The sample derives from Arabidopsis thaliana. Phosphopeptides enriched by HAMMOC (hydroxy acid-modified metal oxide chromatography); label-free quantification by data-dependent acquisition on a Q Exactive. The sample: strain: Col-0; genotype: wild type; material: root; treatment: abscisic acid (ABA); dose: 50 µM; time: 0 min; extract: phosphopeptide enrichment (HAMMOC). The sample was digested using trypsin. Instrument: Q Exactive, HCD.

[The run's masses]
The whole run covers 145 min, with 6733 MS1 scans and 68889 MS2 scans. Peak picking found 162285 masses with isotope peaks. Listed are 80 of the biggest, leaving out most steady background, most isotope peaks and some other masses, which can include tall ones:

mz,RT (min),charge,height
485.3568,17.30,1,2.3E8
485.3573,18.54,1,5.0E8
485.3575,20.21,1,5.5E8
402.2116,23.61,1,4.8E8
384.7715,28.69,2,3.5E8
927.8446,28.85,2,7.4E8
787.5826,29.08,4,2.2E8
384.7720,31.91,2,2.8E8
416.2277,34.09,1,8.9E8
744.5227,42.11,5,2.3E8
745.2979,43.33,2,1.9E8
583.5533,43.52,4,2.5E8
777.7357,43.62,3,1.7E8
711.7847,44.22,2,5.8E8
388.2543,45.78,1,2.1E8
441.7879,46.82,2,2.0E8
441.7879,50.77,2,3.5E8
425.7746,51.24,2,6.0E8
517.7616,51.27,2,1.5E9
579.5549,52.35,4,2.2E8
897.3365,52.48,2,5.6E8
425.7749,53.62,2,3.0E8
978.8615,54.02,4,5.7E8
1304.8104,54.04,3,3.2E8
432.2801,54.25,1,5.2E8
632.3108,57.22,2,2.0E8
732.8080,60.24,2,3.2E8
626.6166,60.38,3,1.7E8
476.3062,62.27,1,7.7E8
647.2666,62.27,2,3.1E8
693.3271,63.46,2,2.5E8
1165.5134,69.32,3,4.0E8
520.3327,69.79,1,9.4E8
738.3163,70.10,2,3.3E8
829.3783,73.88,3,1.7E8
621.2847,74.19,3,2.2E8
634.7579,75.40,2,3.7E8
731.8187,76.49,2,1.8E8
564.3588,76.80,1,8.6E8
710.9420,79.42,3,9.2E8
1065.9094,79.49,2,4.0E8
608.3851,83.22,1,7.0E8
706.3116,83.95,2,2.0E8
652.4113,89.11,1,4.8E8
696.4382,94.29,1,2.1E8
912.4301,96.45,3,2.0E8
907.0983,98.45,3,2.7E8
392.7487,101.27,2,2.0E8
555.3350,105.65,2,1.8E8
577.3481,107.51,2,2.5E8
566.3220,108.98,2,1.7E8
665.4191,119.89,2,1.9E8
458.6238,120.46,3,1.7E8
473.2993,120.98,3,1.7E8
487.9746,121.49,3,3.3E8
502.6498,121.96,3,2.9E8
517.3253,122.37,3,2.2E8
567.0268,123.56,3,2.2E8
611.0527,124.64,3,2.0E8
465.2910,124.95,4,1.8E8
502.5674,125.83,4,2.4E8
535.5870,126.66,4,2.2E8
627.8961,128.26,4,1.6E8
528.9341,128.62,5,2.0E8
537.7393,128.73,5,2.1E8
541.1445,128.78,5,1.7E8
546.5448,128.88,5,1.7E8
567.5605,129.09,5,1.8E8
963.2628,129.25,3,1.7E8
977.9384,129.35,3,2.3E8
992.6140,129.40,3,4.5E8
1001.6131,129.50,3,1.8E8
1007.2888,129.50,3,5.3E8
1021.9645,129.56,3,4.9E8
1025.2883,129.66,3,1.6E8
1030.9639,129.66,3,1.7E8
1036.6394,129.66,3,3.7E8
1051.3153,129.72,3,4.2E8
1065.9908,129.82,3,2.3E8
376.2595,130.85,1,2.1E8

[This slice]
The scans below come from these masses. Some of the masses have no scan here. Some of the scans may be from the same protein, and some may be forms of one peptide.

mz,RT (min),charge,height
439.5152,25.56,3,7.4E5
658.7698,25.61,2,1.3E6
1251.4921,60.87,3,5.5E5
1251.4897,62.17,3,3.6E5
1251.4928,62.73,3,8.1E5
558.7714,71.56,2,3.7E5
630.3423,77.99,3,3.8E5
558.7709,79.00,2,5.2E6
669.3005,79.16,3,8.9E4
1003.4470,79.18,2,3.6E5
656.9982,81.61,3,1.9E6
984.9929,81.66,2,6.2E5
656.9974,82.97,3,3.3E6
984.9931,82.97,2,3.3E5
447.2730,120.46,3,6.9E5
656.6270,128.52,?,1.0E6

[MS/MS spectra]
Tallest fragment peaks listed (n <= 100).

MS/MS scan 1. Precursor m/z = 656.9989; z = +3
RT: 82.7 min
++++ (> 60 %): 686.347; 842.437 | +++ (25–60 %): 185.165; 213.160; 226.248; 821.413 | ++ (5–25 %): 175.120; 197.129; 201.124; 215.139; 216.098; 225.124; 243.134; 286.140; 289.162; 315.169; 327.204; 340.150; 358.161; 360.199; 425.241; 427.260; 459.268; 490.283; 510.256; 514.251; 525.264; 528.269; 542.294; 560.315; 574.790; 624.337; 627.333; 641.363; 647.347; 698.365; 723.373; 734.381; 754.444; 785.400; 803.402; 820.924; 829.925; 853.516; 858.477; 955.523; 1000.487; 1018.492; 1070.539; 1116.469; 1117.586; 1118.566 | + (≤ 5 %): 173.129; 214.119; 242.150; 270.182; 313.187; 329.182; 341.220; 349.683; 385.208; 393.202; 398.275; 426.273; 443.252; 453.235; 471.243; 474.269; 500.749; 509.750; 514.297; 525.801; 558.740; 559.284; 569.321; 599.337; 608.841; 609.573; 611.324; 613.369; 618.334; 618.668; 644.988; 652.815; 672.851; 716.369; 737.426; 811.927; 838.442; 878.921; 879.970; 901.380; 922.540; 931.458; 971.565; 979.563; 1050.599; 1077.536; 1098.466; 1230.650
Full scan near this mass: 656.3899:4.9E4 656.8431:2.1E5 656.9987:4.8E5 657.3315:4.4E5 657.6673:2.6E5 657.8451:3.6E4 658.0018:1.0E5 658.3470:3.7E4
ID: LVGGVTNLVS(ph)GASSSTVANR
Conf.: high, 99%
Other possibilities: none
Source protein: Expressed protein (At2g30930, O80858)
Ions assigned: VT-CO internal (173.129), y1+ (175.120), a2+ (185.165), VT internal (201.124), b2+ (213.160), VGG internal (214.119), TN internal (216.098), b3+ (270.182), y2+ (289.162), VGGV internal (313.187), y6-H2O++ (315.169), b4+ (327.204), TNL internal (329.182), y3+ (360.199), a5+ (398.275), b5+ (426.273), y4+ (459.268), y11-H3PO4++ (509.750), y11++ (558.740), y12-H3PO4++ (559.284), y5+ (560.315), a7+ (613.369), p-H3PO4+++ (624.337), b7+ (641.363), y6+ (647.347), y14-H3PO4++ (672.851), y7-H2O+ (716.369), y15-H3PO4++ (723.373), y7+ (734.381), b8-NH3+ (737.426), b8+ (754.444), y8-H2O+ (803.402), y8+ (821.413), y18-H3PO4++ (829.925), b9+ (853.516), y18++ (878.921), b10-H3PO4+ (922.540), y10-H2O+ (931.458), b11-H3PO4+ (979.563), y11-H3PO4+ (1018.492), b12-H3PO4+ (1050.599), b11+ (1077.536), y11-H2O+ (1098.466), y11+ (1116.469), y13-H3PO4+ (1230.650)
Apparently also in the isolation window: EIDIGVPDEIGR [z=2] - b2+ (243.134), b3+ (358.161), b4+ (471.243), y4+ (474.269), b5+ (528.269), b6+ (627.333), y6+ (686.347), y8+ (842.437), y9+ (955.523)

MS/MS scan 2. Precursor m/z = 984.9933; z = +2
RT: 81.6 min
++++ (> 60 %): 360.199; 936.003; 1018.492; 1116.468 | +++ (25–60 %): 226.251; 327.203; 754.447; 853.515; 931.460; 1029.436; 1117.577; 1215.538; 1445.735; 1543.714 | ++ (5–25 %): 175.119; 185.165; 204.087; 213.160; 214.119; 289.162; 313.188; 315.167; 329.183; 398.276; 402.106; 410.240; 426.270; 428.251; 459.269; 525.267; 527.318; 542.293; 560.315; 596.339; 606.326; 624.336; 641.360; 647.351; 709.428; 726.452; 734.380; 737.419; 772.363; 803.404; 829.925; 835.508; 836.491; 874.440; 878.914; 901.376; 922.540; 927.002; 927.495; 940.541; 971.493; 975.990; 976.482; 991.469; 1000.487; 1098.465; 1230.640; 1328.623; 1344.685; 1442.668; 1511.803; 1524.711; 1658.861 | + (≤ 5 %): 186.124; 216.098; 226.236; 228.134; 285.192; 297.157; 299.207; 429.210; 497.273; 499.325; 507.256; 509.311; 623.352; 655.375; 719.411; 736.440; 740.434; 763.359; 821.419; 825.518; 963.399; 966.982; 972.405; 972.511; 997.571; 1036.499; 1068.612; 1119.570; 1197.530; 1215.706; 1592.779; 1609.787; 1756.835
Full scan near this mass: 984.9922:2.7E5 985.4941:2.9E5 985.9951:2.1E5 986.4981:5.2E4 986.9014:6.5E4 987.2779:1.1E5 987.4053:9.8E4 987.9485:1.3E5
Same neutral mass as scan 1, in a different charge state. A modification may sit on another residue here, which would move the fragments between the two sites. Recurring here: that scan's y2+, y3+, y4+, y5+, y6+, y7+, y11+ and y18++.
ID: LVGGVTNLVSGAS(ph)SSTVANR
Conf.: fairly high, 95%
Other possibilities: none
Source protein: Expressed protein (At2g30930, O80858)
Ions assigned: y1+ (175.119), a2+ (185.165), b2+ (213.160), VGG internal (214.119), TN internal (216.098), NL internal (228.134), y2+ (289.162), VTN-H2O internal (297.157), a4+ (299.207), VGGV internal (313.188), VTN internal (315.167), b4+ (327.203), TNL internal (329.183), y3+ (360.199), a5+ (398.276), b5+ (426.270), VTNL internal (428.251), y4+ (459.269), a6+ (499.325), b6-H2O+ (509.311), b6+ (527.318), y5+ (560.315), b7-H2O+ (623.352), b7-NH3+ (624.336), b7+ (641.360), y6+ (647.351), a8+ (726.452), y7+ (734.380), b8-H2O+ (736.440), b8-NH3+ (737.419), b8+ (754.447), y15-H2O++ (763.359), y15++ (772.363), y8-H3PO4+ (803.404), a9+ (825.518), y18-H3PO4++ (829.925), b9-H2O+ (835.508), b9-NH3+ (836.491), b9+ (853.515), y9-H3PO4+ (874.440), y18++ (878.914), y8+ (901.376), b10-H2O+ (922.540), y10-H3PO4+ (931.460), p-H3PO4++ (936.003), b10+ (940.541), p-H2O++ (975.990), p-NH3++ (976.482), b11+ (997.571), y11-H3PO4+ (1018.492), y10+ (1029.436), b12+ (1068.612), y11-H2O+ (1098.465), y11+ (1116.468), y12-H2O+ (1197.530), y12+ (1215.538), y13-H3PO4+ (1230.640), y13+ (1328.623), y14-H3PO4+ (1344.685), y14+ (1442.668), y15-H3PO4+ (1445.735), b17-H3PO4+ (1511.803), y15+ (1543.714), b17+ (1609.787), y18-H3PO4+ (1658.861), y18+ (1756.835)

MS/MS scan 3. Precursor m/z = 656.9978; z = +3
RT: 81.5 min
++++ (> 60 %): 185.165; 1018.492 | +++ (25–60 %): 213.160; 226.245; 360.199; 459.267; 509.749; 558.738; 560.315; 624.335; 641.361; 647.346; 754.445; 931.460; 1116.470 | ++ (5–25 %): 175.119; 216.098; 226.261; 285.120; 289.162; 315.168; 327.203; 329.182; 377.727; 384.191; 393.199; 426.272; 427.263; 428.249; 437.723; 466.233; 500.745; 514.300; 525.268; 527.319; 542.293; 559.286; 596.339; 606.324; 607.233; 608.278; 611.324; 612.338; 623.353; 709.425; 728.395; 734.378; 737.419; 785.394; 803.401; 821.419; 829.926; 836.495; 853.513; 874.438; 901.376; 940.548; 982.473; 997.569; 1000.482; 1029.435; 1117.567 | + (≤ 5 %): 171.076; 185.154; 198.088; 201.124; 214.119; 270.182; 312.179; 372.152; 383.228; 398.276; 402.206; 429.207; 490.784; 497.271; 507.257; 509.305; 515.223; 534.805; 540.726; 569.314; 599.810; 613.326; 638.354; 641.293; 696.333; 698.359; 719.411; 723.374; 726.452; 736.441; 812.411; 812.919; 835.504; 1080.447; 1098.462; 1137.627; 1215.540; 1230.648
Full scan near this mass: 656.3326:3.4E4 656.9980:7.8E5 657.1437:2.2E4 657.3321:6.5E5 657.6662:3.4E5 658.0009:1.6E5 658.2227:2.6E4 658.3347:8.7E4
The same neutral mass as scan 2, at another charge and at about the same time. The peaks in common include that scan's y4+, y5+, y6+, y7+, y8+, y10+, y11+ and y12+.
ID: LVGGVTNLVSGAS(ph)SSTVANR
Conf.: high, 99%
Other possibilities: none
Source protein: Expressed protein (At2g30930, O80858)
Ions assigned: y1+ (175.119), a2+ (185.165), TN-H2O internal (198.088), VT internal (201.124), b2+ (213.160), VGG internal (214.119), TN internal (216.098), b3+ (270.182), y2+ (289.162), VTN internal (315.168), b4+ (327.203), TNL internal (329.182), y3+ (360.199), a5+ (398.276), y8-H3PO4++ (402.206), b5+ (426.272), VTNL internal (428.249), y9-H3PO4++ (437.723), y4+ (459.267), y10-H3PO4++ (466.233), b6-H2O+ (509.305), y11-H3PO4++ (509.749), y10++ (515.223), b6+ (527.319), y11++ (558.738), y12-H3PO4++ (559.286), y5+ (560.315), y12++ (608.278), b7-H2O+ (623.353), p-H3PO4+++ (624.335), b7+ (641.361), y6+ (647.346), y15-H3PO4++ (723.374), a8+ (726.452), y7+ (734.378), b8-H2O+ (736.441), b8-NH3+ (737.419), b8+ (754.445), y8-H3PO4+ (803.401), y18-H3PO4++ (829.926), b9-H2O+ (835.504), b9-NH3+ (836.495), b9+ (853.513), y9-H3PO4+ (874.438), y8+ (901.376), y10-H3PO4+ (931.460), b10+ (940.548), b11+ (997.569), y11-H3PO4+ (1018.492), y10+ (1029.435), y11-H2O+ (1098.462), y11+ (1116.470), y12-H3PO4+ (1117.567), b13-H3PO4+ (1137.627), y12+ (1215.540), y13-H3PO4+ (1230.648)

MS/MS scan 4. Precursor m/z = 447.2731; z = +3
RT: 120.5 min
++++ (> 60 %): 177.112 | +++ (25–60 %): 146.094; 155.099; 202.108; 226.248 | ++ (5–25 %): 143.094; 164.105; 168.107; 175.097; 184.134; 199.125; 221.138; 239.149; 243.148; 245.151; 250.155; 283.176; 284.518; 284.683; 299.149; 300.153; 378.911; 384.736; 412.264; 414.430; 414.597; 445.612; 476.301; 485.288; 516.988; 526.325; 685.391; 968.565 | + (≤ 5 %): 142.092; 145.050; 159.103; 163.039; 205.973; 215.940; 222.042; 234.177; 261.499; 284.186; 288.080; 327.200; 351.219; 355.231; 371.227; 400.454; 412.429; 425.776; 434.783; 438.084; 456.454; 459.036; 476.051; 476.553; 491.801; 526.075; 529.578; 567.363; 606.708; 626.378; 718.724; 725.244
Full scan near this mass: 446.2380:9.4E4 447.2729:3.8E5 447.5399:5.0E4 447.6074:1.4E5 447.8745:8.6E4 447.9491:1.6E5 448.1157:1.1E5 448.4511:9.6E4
ID: no reliable match

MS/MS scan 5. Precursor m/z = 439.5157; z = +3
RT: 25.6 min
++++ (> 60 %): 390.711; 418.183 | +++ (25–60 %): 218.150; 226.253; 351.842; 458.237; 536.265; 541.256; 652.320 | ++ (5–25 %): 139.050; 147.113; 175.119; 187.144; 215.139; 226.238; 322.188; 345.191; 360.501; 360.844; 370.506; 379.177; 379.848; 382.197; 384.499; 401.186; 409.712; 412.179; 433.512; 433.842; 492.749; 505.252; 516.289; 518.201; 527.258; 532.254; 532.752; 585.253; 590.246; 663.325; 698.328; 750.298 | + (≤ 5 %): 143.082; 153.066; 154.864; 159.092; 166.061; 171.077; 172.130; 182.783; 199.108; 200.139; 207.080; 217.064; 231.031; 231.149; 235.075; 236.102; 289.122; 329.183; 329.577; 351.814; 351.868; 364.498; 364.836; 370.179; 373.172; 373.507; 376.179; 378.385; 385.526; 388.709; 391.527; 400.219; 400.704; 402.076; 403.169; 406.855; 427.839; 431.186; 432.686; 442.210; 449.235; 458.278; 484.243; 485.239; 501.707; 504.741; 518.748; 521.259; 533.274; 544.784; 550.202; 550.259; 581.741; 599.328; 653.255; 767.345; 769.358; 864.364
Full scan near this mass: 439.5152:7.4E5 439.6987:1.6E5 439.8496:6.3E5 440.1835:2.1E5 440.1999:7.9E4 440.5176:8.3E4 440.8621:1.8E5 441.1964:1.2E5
ID: M(ox)SS(ph)PERWEAK
Conf.: high, 98%
Other possibilities: none
Source protein: Probable pre-mRNA-splicing factor ATP-dependent RNA helicase DEAH5 (At3g26560, Q38953)
Ions assigned: y1+ (147.113), Imm-W (159.092), b2-CH4SO+ (171.077), y2-H2O+ (200.139), a2+ (207.080), b2-H2O+ (217.064), y2+ (218.150), b2+ (235.075), y3-H2O+ (329.183), y5++ (345.191), y6-H2O++ (400.704), b3+ (402.076), p-H3PO4+++ (406.855), y6++ (409.712), p-CH4SO+++ (418.183), p-H2O+++ (433.512), p-NH3+++ (433.842), y7-H2O++ (449.235), y7++ (458.237), y8-H3PO4++ (492.749), y4+ (533.274), y9-H3PO4++ (536.265), b8++ (550.202), y9++ (585.253), PERWE internal (698.328), PERWEA internal (769.358)

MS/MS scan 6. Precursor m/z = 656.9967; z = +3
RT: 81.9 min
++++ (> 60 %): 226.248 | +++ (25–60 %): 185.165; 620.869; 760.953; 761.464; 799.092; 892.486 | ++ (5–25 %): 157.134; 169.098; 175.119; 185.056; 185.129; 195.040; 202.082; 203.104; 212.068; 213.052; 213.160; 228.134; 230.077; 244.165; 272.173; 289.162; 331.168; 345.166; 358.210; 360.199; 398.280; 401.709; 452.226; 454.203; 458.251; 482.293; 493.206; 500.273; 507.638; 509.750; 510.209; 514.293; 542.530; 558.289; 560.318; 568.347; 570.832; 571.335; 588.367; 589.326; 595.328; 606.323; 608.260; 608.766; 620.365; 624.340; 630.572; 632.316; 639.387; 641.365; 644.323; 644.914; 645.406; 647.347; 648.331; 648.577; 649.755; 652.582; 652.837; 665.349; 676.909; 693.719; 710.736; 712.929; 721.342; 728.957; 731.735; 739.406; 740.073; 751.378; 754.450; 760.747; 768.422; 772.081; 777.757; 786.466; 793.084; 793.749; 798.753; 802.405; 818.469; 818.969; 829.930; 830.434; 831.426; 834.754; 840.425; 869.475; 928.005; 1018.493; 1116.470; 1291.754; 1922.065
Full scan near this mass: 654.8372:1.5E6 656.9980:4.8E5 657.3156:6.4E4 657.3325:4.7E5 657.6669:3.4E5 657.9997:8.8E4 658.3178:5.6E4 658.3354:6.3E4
ID: LVGGVTNLVSGAS(ph)SSTVANR
Conf.: low, 45%
Other possibilities: LVGGVTNLVSGASS(ph)STVANR (very low, 30%); LVGGVTNLVS(ph)GASSSTVANR (very low, 15%)
Positional isomers that this scan does not fully resolve.
Source protein: Expressed protein (At2g30930, O80858)
Ions assigned (first sequence): y1+ (175.119), a2+ (185.165), b2+ (213.160), y2+ (289.162), y3+ (360.199), y11-H3PO4++ (509.750), y5+ (560.318), p-H3PO4+++ (624.340), b7+ (641.365), y6+ (647.347), b8+ (754.450), y18-H3PO4++ (829.930), y18-H3PO4++ isotope (830.434), y11-H3PO4+ (1018.493), y11+ (1116.470)
Apparently also in the isolation window: IAPEEHPVLLTEAPLNPK [z=3] - b2+ (185.129), y2+ (244.165), y3+ (358.210), y5+ (568.347), y6+ (639.387), y7+ (768.422), y8+ (869.475)

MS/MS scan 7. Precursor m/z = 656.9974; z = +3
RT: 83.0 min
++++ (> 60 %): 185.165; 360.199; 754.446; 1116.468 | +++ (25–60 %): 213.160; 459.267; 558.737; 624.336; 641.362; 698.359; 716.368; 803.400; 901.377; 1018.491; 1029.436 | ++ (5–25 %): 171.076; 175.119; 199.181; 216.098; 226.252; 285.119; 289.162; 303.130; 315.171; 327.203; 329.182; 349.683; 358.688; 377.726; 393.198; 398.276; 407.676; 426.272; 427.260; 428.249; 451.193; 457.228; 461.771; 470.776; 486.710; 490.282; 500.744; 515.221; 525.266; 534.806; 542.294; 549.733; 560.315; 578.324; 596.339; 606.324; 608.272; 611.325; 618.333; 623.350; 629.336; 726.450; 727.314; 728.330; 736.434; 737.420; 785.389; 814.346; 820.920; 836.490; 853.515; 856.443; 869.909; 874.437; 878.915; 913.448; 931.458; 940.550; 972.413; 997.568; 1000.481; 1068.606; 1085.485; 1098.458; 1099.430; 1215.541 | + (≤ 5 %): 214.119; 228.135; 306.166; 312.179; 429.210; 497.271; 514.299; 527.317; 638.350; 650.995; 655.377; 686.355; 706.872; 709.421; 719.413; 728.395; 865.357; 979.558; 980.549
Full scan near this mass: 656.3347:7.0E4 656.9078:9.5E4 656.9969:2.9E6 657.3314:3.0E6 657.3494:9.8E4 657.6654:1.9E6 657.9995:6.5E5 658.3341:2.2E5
The same precursor as scan 3, but 2 min later. A modification may sit on another residue here, which would move the fragments between the two sites. The peaks in common include scan 3's y5+, y8+, y10+, y10++, y11+, y11++, y12+ and y12++.
ID: LVGGVTNLVSGASSS(ph)TVANR
Conf.: fairly high, 95%
Other possibilities: none
Source protein: Expressed protein (At2g30930, O80858)
Ions assigned: y1+ (175.119), a2+ (185.165), b2+ (213.160), VGG internal (214.119), TN internal (216.098), NL internal (228.135), y2+ (289.162), SGAS internal (303.130), y6-H3PO4++ (315.171), b4+ (327.203), TNL internal (329.182), y7-H3PO4++ (358.688), y3+ (360.199), a5+ (398.276), y7++ (407.676), b5+ (426.272), VTNL internal (428.249), y8++ (451.193), y4+ (459.267), y9++ (486.710), y10++ (515.221), b6+ (527.317), y11-H2O++ (549.733), y11++ (558.737), y5+ (560.315), y12++ (608.272), b7-H2O+ (623.350), p-H3PO4+++ (624.336), y6-H3PO4+ (629.336), b7+ (641.362), p-H2O+++ (650.995), y7-H3PO4+ (716.368), a8+ (726.450), y6+ (727.314), b8-H2O+ (736.434), b8-NH3+ (737.420), b8+ (754.446), y8-H3PO4+ (803.400), y7+ (814.346), b9-NH3+ (836.490), b9+ (853.515), y18-H2O++ (869.909), y9-H3PO4+ (874.437), y18++ (878.915), y8+ (901.377), y10-H3PO4+ (931.458), b10+ (940.550), y9+ (972.413), b11-H2O+ (979.558), b11-NH3+ (980.549), b11+ (997.568), y11-H3PO4+ (1018.491), y10+ (1029.436), b12+ (1068.606), y11-H2O+ (1098.458), y11+ (1116.468), y12+ (1215.541)

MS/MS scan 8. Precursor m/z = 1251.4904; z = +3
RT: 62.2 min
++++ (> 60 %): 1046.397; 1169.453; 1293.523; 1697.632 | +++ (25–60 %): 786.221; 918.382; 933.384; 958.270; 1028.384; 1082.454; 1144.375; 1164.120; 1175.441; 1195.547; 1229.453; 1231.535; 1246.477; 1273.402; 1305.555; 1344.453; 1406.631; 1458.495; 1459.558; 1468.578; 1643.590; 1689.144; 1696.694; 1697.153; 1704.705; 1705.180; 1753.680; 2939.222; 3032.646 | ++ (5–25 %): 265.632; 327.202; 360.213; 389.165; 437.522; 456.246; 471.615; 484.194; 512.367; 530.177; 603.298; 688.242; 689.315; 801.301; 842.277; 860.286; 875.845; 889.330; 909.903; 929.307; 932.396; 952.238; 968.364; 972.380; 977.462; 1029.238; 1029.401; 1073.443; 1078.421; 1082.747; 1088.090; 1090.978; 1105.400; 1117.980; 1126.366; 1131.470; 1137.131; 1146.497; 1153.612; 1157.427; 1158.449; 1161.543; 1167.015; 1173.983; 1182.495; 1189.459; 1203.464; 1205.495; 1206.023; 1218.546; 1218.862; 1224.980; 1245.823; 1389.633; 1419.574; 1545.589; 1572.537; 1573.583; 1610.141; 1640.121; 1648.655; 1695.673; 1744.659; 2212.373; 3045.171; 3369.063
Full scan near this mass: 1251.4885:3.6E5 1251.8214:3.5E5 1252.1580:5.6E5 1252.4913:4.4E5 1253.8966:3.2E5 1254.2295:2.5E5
ID: S(ph)ASESEDGDSVEANNASEDGDTVEDKNTSEENIVE
Conf.: low, 55%
Other possibilities: SASES(ph)EDGDSVEANNASEDGDTVEDKNTSEENIVE (very low, 20%); SAS(ph)ESEDGDSVEANNASEDGDTVEDKNTSEENIVE (very low, 15%)
Positional isomers that this scan does not fully resolve.
Source protein: RRM domain-containing protein (AXX17_At2g31980, A0A178W0G5)
Ions assigned (first sequence): NIV internal (327.202), y3+ (360.213), y4-H2O+ (456.246), y5+ (603.298), b7-H3PO4+ (688.242), b7+ (786.221), b9-H3PO4+ (860.286), b9+ (958.270), b11-H3PO4+ (1046.397), y20-NH3++ (1082.454), y20++ (1090.978), b11-H2O+ (1126.366), b11+ (1144.375), b12-H3PO4+ (1175.441), y23-H2O++ (1231.535), p-NH3+++ (1245.823), b13-H3PO4+ (1246.477), b12+ (1273.402), b13+ (1344.453), y12+ (1406.631), b14+ (1458.495), b16-H3PO4+ (1545.589), b15+ (1572.537), b31++ (1640.121), b16+ (1643.590), b32++ (1697.153), b33-H3PO4++ (1704.705), y32-H2O++ (1705.180), b33-H2O++ (1744.659), b33++ (1753.680)

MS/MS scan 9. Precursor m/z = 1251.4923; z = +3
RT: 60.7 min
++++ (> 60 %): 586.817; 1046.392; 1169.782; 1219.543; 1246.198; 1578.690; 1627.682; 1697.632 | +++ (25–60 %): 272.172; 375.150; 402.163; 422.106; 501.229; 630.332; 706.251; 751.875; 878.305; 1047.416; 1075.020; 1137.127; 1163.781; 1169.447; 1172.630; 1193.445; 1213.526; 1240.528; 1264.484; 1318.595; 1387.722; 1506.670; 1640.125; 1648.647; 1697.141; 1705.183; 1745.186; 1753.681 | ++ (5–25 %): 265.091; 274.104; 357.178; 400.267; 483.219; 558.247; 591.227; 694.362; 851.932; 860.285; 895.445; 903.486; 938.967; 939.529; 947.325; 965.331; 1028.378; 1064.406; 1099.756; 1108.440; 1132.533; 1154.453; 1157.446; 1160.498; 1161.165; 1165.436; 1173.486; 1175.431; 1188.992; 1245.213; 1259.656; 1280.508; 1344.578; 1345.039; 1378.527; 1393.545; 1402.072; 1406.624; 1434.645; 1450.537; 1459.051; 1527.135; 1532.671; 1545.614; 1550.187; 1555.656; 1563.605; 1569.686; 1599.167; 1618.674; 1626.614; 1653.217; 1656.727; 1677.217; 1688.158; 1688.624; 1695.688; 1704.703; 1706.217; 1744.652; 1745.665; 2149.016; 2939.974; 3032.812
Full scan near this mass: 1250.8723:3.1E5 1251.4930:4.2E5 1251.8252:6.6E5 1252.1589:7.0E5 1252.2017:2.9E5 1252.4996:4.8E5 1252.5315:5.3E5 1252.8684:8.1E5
ID: SASESEDGDSVEANNASEDGDT(ph)VEDKNTSEENIVE
Conf.: low, 50%
Other possibilities: SASESEDGDSVEANNAS(ph)EDGDTVEDKNTSEENIVE (very low, 35%)
Positional isomers that this scan does not fully resolve.
Source protein: RRM domain-containing protein (AXX17_At2g31980, A0A178W0G5)
Ions assigned (first sequence): ENI internal (357.178), b4+ (375.150), NASE internal (402.163), b6+ (591.227), b7+ (706.251), b9-H2O+ (860.285), b9+ (878.305), b10-H2O+ (947.325), b10+ (965.331), b11-H2O+ (1046.392), b11+ (1064.406), b12-H2O+ (1175.431), b12+ (1193.445), b13+ (1264.484), y23++ (1280.508), y24++ (1345.039), b14+ (1378.527), y12+ (1406.624), b28-NH3++ (1459.051), b16-H2O+ (1545.614), b16+ (1563.605), b31++ (1640.125), b32-NH3++ (1688.624), b32++ (1697.141), b32++ isotope (1697.632), b33-H3PO4++ (1704.703), y32-H3PO4++ (1705.183), b33-H2O++ (1744.652), b33-NH3++ (1745.186), y32-NH3++ (1745.665), b33++ (1753.681)

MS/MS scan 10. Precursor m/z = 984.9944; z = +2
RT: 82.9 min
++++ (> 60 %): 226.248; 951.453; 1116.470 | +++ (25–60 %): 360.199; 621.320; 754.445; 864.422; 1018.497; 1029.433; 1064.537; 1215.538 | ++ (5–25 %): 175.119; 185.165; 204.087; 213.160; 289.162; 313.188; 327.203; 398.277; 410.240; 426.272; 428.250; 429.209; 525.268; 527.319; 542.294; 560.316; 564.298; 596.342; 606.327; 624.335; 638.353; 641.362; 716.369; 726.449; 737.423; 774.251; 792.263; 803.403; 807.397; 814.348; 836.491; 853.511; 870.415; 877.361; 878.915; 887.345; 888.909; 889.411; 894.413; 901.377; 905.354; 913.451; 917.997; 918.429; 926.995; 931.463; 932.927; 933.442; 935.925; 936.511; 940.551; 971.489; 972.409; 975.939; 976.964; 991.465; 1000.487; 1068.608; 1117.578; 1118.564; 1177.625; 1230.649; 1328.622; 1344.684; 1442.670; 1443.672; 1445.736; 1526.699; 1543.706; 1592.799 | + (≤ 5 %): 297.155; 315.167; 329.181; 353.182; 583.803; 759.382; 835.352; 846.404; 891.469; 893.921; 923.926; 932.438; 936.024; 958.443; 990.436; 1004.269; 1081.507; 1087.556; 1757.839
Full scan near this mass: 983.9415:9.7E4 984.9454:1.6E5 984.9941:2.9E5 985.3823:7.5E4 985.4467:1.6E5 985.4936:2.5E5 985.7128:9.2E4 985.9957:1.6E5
Same neutral mass as scan 1, in a different charge state and at about the same time. A modification may sit on another residue here, which would move the fragments between the two sites. Recurring here: scan 1's b8+, b9+, y1+, y2+, y3+, y5+, y11+ and y18++.
ID: LVGGVTNLVSGASSS(ph)TVANR
Conf.: medium, 70%
Other possibilities: LVGGVTNLVSGASS(ph)STVANR (very low, 25%)
Positional isomers that this scan does not fully resolve.
Source protein: Expressed protein (At2g30930, O80858)
Ions assigned (first sequence): y1+ (175.119), a2+ (185.165), b2+ (213.160), y2+ (289.162), VTN-H2O internal (297.155), VGGV internal (313.188), VTN internal (315.167), b4+ (327.203), TNL internal (329.181), y3+ (360.199), a5+ (398.277), b5+ (426.272), VTNL internal (428.250), b6+ (527.319), y5+ (560.316), b7-NH3+ (624.335), b7+ (641.362), y7-H3PO4+ (716.369), a8+ (726.449), b8-NH3+ (737.423), b8+ (754.445), y8-H3PO4+ (803.403), y7+ (814.348), b9-NH3+ (836.491), b9+ (853.511), y18++ (878.915), y8+ (901.377), y10-H3PO4+ (931.463), b10+ (940.551), y9+ (972.409), y11-H3PO4+ (1018.497), y10+ (1029.433), b12+ (1068.608), y11+ (1116.470), y12+ (1215.538), y13-H3PO4+ (1230.649), y13+ (1328.622), y14-H3PO4+ (1344.684), y14+ (1442.670), y14+ isotope (1443.672), y15-H3PO4+ (1445.736), y15-NH3+ (1526.699), y15+ (1543.706)

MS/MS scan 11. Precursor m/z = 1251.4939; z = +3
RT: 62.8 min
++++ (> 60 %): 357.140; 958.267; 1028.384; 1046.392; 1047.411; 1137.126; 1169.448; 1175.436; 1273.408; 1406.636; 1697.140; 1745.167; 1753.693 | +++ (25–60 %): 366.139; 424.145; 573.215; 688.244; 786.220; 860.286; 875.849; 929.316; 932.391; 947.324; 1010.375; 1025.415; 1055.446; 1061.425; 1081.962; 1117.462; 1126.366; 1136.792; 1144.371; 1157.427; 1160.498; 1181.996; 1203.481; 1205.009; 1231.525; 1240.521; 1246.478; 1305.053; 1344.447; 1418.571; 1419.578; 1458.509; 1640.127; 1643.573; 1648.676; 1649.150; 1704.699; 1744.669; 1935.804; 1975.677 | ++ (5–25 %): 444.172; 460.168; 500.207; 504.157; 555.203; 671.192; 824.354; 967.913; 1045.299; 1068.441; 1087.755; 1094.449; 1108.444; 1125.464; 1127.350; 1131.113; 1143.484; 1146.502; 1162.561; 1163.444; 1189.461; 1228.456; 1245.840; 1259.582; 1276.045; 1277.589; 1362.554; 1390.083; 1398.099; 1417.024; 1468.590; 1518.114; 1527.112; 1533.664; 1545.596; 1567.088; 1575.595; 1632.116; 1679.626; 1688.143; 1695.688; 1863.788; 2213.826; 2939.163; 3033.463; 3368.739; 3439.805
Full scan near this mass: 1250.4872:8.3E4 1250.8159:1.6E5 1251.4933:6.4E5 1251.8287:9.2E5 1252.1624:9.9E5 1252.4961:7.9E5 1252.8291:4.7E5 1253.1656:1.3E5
ID: S(ph)ASESEDGDSVEANNASEDGDTVEDKNTSEENIVE
Conf.: low, 60%
Other possibilities: SAS(ph)ESEDGDSVEANNASEDGDTVEDKNTSEENIVE (very low, 30%); SASES(ph)EDGDSVEANNASEDGDTVEDKNTSEENIVE (very low, 5%)
Positional isomers that this scan does not fully resolve.
Source protein: RRM domain-containing protein (AXX17_At2g31980, A0A178W0G5)
Ions assigned (first sequence): b4-H3PO4+ (357.140), b5-H3PO4+ (444.172), SEEN internal (460.168), b6-H3PO4+ (573.215), b6+ (671.192), b7-H3PO4+ (688.244), b7+ (786.220), b9-H3PO4+ (860.286), b10-H3PO4+ (947.324), b9+ (958.267), b10+ (1045.299), b11-H3PO4+ (1046.392), y19++ (1055.446), y20-H2O++ (1081.962), b11-H2O+ (1126.366), b11+ (1144.371), y10+ (1162.561), b12-H3PO4+ (1175.436), y22++ (1205.009), y23-H2O++ (1231.525), y23++ (1240.521), b13-H3PO4+ (1246.478), y11-H2O+ (1259.582), b12+ (1273.408), y11+ (1277.589), y24++ (1305.053), b13+ (1344.447), y26++ (1398.099), y12+ (1406.636), b27++ (1417.024), b28-H3PO4++ (1418.571), b14+ (1458.509), b16-H3PO4+ (1545.596), b30-NH3++ (1567.088), b30++ (1575.595), b31++ (1640.127), b16+ (1643.573), b32-H2O++ (1688.143), b32++ (1697.140), b33-H3PO4++ (1704.699), b33-H2O++ (1744.669), b33-NH3++ (1745.167), b33++ (1753.693)

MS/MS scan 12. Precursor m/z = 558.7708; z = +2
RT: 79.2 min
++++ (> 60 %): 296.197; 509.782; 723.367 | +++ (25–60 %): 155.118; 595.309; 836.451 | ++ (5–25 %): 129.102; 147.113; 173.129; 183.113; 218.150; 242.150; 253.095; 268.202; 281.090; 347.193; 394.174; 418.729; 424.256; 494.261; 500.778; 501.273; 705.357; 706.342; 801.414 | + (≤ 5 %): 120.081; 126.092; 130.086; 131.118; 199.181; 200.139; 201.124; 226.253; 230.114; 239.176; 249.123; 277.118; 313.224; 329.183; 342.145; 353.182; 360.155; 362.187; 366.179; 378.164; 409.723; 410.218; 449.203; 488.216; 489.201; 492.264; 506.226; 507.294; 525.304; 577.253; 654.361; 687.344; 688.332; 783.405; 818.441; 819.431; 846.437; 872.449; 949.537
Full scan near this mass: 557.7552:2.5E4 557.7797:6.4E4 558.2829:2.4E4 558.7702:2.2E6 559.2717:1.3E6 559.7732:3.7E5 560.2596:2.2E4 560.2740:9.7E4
ID: S(ph)LLQTFEAK
Conf.: high, 99%
Other possibilities: none
Source protein: Expressed protein (At2g30930, O80858)
Ions assigned: Imm-F (120.081), y1-H2O+ (129.102), y1-NH3+ (130.086), y1+ (147.113), b2-H3PO4+ (183.113), y2-H2O+ (200.139), y2-NH3+ (201.124), y2+ (218.150), QT internal (230.114), LQ internal (242.150), TF internal (249.123), a2+ (253.095), FE internal (277.118), b2+ (281.090), b3-H3PO4+ (296.197), y3-H2O+ (329.183), y3+ (347.193), y6-H2O++ (353.182), TFE-H2O internal (360.155), y6++ (362.187), a3+ (366.179), TFE internal (378.164), b3+ (394.174), y7-H2O++ (409.723), y7-NH3++ (410.218), y7++ (418.729), b4-H3PO4+ (424.256), TFEA internal (449.203), y4+ (494.261), QTFE internal (506.226), p-H3PO4++ (509.782), b5-H3PO4+ (525.304), y5+ (595.309), y6-H2O+ (705.357), y6-NH3+ (706.342), y6+ (723.367), b7-H3PO4+ (801.414), y7-H2O+ (818.441), y7-NH3+ (819.431), y7+ (836.451), b8-H3PO4+ (872.449), y8+ (949.537)

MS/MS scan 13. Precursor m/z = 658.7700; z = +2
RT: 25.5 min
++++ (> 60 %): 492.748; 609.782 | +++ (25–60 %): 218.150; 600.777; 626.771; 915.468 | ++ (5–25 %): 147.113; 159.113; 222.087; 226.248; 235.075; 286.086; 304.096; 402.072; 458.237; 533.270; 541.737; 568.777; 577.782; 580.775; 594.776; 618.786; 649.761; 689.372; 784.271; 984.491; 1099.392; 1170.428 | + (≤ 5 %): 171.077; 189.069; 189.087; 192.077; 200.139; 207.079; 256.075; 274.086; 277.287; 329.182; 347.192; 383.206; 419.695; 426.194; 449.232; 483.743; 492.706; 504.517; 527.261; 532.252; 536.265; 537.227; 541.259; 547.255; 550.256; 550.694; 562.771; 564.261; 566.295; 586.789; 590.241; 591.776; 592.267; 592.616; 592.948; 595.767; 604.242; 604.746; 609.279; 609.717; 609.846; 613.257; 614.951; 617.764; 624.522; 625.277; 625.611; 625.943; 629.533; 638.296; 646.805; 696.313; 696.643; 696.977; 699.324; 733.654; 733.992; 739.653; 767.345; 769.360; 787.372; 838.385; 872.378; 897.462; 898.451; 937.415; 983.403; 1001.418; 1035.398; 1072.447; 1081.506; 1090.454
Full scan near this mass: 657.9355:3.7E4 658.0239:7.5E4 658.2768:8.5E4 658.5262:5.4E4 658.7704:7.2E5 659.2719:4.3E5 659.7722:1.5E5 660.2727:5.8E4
Same neutral mass as scan 5, in a different charge state and at about the same time. The peaks in common include that scan's b2+, b3+, y1+, y2+, y4+ and y7++.
ID: M(ox)SS(ph)PERWEAK
Conf.: high, 99%
Other possibilities: none
Source protein: Probable pre-mRNA-splicing factor ATP-dependent RNA helicase DEAH5 (At3g26560, Q38953)
Ions assigned: y1+ (147.113), b2-CH4SO+ (171.077), y2-H2O+ (200.139), a2+ (207.079), y2+ (218.150), b2+ (235.075), b3-H3PO4+ (304.096), y3-H2O+ (329.182), y3+ (347.192), PER internal (383.206), b3+ (402.072), y7-H2O++ (449.232), y7++ (458.237), y8-H3PO4++ (492.748), y4+ (533.270), y9-H3PO4++ (536.265), y8++ (541.737), p-H3PO4++ (609.782), p-CH4SO++ (626.771), p-H2O++ (649.761), y5+ (689.372), PERWEA internal (769.360), b6+ (784.271), b7-H3PO4+ (872.378), y7-H2O+ (897.462), y7+ (915.468), y8-H3PO4+ (984.491), b8-H3PO4+ (1001.418), b8-CH4SO+ (1035.398), b9-H3PO4+ (1072.447), b8+ (1099.392), b9+ (1170.428)

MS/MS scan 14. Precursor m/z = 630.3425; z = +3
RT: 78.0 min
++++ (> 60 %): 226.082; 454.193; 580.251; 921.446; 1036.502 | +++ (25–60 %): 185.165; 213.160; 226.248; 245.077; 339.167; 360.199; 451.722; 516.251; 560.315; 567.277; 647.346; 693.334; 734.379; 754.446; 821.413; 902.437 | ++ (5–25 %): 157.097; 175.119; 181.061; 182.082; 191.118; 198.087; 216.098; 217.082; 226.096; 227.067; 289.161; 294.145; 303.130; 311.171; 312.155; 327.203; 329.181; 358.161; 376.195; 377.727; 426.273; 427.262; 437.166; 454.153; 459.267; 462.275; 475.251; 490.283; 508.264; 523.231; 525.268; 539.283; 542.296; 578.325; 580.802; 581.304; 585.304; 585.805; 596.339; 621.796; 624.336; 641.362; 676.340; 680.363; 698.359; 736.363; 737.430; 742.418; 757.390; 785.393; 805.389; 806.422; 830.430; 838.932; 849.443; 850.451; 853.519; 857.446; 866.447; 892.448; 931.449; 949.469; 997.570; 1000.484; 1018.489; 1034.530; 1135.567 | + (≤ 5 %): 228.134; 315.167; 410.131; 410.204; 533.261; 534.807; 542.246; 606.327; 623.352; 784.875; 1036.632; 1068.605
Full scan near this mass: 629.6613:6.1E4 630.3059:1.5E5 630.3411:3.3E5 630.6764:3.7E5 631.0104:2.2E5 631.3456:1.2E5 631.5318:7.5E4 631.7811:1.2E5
Compared with scan 7, the neutral mass is about 79.96 Da lighter. Recurring here: that scan's b9+, b11+, b12+, y1+, y2+, y3+, y4+ and y5+. Moved by the same mass: that scan's y6+ to 647.346, y7+ to 734.379, y8+ to 821.413, y9+ to 892.448, y10+ to 949.469.
ID: LVGGVTNLVSGASSSTVANR
Conf.: high, 99%
Other possibilities: none
Source protein: Expressed protein (At2g30930, O80858)
Ions assigned: y1+ (175.119), a2+ (185.165), SGA-H2O internal (198.087), b2+ (213.160), SGA internal (216.098), y2+ (289.161), SGAS internal (303.130), TNL-H2O internal (311.171), VTN internal (315.167), b4+ (327.203), TNL internal (329.181), y3+ (360.199), b5+ (426.273), y4+ (459.267), y5+ (560.315), b7-H2O+ (623.352), p-H2O+++ (624.336), b7+ (641.362), y6+ (647.346), y7+ (734.379), b8+ (754.446), y8+ (821.413), y18++ (838.932), b9+ (853.519), y9+ (892.448), y10+ (949.469), b11+ (997.570), y11-H2O+ (1018.489), y11+ (1036.502), b12+ (1068.605), y12+ (1135.567)

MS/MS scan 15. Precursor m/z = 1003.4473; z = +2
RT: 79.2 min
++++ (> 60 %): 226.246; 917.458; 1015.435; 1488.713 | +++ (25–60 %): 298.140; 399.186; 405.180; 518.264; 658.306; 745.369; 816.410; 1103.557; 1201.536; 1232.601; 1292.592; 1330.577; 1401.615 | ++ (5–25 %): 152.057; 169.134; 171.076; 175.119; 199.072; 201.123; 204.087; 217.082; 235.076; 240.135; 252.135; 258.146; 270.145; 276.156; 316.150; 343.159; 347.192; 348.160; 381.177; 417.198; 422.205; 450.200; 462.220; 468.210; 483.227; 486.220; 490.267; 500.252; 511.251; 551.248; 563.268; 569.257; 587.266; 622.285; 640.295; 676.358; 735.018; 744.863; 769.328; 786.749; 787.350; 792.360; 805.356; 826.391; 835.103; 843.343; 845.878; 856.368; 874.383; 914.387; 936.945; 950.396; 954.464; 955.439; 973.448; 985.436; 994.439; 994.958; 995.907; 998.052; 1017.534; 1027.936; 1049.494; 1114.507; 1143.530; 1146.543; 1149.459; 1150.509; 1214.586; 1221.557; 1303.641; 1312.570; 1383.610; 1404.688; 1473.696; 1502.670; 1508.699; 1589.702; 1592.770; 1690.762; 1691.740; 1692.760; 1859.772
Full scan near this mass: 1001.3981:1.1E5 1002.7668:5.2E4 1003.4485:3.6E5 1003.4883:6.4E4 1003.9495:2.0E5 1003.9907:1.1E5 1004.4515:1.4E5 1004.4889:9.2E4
ID: ESVTSTAESVTAS(ph)LTDAEK
Conf.: high, 98%
Other possibilities: none
Source protein: Expressed protein (At2g30930, O80858)
Ions assigned: b2-H2O+ (199.072), VT internal (201.123), b2+ (217.082), y2-H2O+ (258.146), y2+ (276.156), b3-H2O+ (298.140), b3+ (316.150), y3+ (347.192), b4-H2O+ (399.186), b4+ (417.198), y4+ (462.220), b5-H2O+ (486.220), y5+ (563.268), b6-H2O+ (587.266), b7-H2O+ (658.306), y6+ (676.358), y7-H3PO4+ (745.369), b8-H2O+ (787.350), b8+ (805.356), y8-H3PO4+ (816.410), y7+ (843.343), y16++ (845.878), b9-H2O+ (874.383), y8+ (914.387), y9-H3PO4+ (917.458), p-H3PO4++ (954.464), b10-H2O+ (973.448), p-H2O++ (994.439), y9+ (1015.435), y11-H3PO4+ (1103.557), y10+ (1114.507), y11+ (1201.536), y12-H3PO4+ (1232.601), y13-H3PO4+ (1303.641), y12-H2O+ (1312.570), y12+ (1330.577), y13-H2O+ (1383.610), y13+ (1401.615), y14-H3PO4+ (1404.688), y14+ (1502.670), y15+ (1589.702), y16-H3PO4+ (1592.770), b18+ (1859.772)

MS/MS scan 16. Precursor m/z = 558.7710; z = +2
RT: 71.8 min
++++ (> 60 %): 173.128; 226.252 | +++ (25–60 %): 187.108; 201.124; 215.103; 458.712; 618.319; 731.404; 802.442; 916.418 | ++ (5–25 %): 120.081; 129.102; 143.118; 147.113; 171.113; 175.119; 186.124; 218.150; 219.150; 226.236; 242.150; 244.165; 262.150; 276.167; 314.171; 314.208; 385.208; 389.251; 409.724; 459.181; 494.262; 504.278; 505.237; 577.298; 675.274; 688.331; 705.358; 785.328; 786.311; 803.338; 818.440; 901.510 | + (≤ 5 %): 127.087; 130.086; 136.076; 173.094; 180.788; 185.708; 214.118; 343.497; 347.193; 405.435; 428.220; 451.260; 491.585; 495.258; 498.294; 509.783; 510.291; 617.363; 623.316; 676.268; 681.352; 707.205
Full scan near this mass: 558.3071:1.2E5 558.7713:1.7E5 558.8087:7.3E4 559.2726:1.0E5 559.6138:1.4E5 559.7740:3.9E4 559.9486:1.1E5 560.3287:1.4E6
Same precursor as scan 12, but 7 min earlier. A modification may sit on another residue here, which would move the fragments between the two sites. The peaks in common include that scan's y1+, y2+, y3+ and y4+.
ID: SLLQT(ph)FEAK
Conf.: high, 99%
Other possibilities: none
Source protein: Expressed protein (At2g30930, O80858)
Ions assigned: Imm-F (120.081), y1-H2O+ (129.102), y1-NH3+ (130.086), y1+ (147.113), a2+ (173.128), b2+ (201.124), y2+ (218.150), b3+ (314.208), y3+ (347.193), y7-H3PO4++ (409.724), y7++ (458.712), y4+ (494.262), p-H3PO4++ (509.783), y5-H3PO4+ (577.298), y5+ (675.274), y6-H3PO4+ (705.358), y6-H2O+ (785.328), y6-NH3+ (786.311), y6+ (803.338), y7-H3PO4+ (818.440), y7+ (916.418)

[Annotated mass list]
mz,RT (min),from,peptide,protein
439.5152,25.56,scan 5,M(ox)SS(ph)PERWEAK,At3g26560
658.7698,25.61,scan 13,M(ox)SS(ph)PERWEAK,At3g26560
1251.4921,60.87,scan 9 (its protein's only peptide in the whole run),SASESEDGDSVEANNASEDGDT(ph)VEDKNTSEENIVE (site uncertain),RRM domain-containing protein (A0A178W0G5) (rests on one peptide)
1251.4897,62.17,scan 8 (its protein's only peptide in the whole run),S(ph)ASESEDGDSVEANNASEDGDTVEDKNTSEENIVE (site uncertain),RRM domain-containing protein (A0A178W0G5) (rests on one peptide)
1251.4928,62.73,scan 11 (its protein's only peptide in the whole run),S(ph)ASESEDGDSVEANNASEDGDTVEDKNTSEENIVE (site uncertain),RRM domain-containing protein (A0A178W0G5) (rests on one peptide)
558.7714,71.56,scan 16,SLLQT(ph)FEAK,Expressed protein (O80858)
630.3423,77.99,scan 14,LVGGVTNLVSGASSSTVANR,Expressed protein (O80858)
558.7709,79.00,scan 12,S(ph)LLQTFEAK,Expressed protein (O80858)
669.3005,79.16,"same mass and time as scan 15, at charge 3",ESVTSTAESVTAS(ph)LTDAEK,Expressed protein (O80858)
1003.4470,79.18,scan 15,ESVTSTAESVTAS(ph)LTDAEK,Expressed protein (O80858)
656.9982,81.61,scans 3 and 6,LVGGVTNLVSGAS(ph)SSTVANR,Expressed protein (O80858)
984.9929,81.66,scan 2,LVGGVTNLVSGAS(ph)SSTVANR,Expressed protein (O80858)
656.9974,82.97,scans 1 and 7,LVGGVTNLVS(ph)GASSSTVANR,Expressed protein (O80858)
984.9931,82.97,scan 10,LVGGVTNLVSGASSS(ph)TVANR (site uncertain),Expressed protein (O80858)
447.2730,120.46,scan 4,unassigned,-
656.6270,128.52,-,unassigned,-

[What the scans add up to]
- Scans 1, 2, 3, 6, 7, 10, 12, 14, 15 and 16: 3 peptides of Expressed protein (At2g30930, O80858). These scans cover residues 17-35, 94-102 and 110-129 of its 164 residues.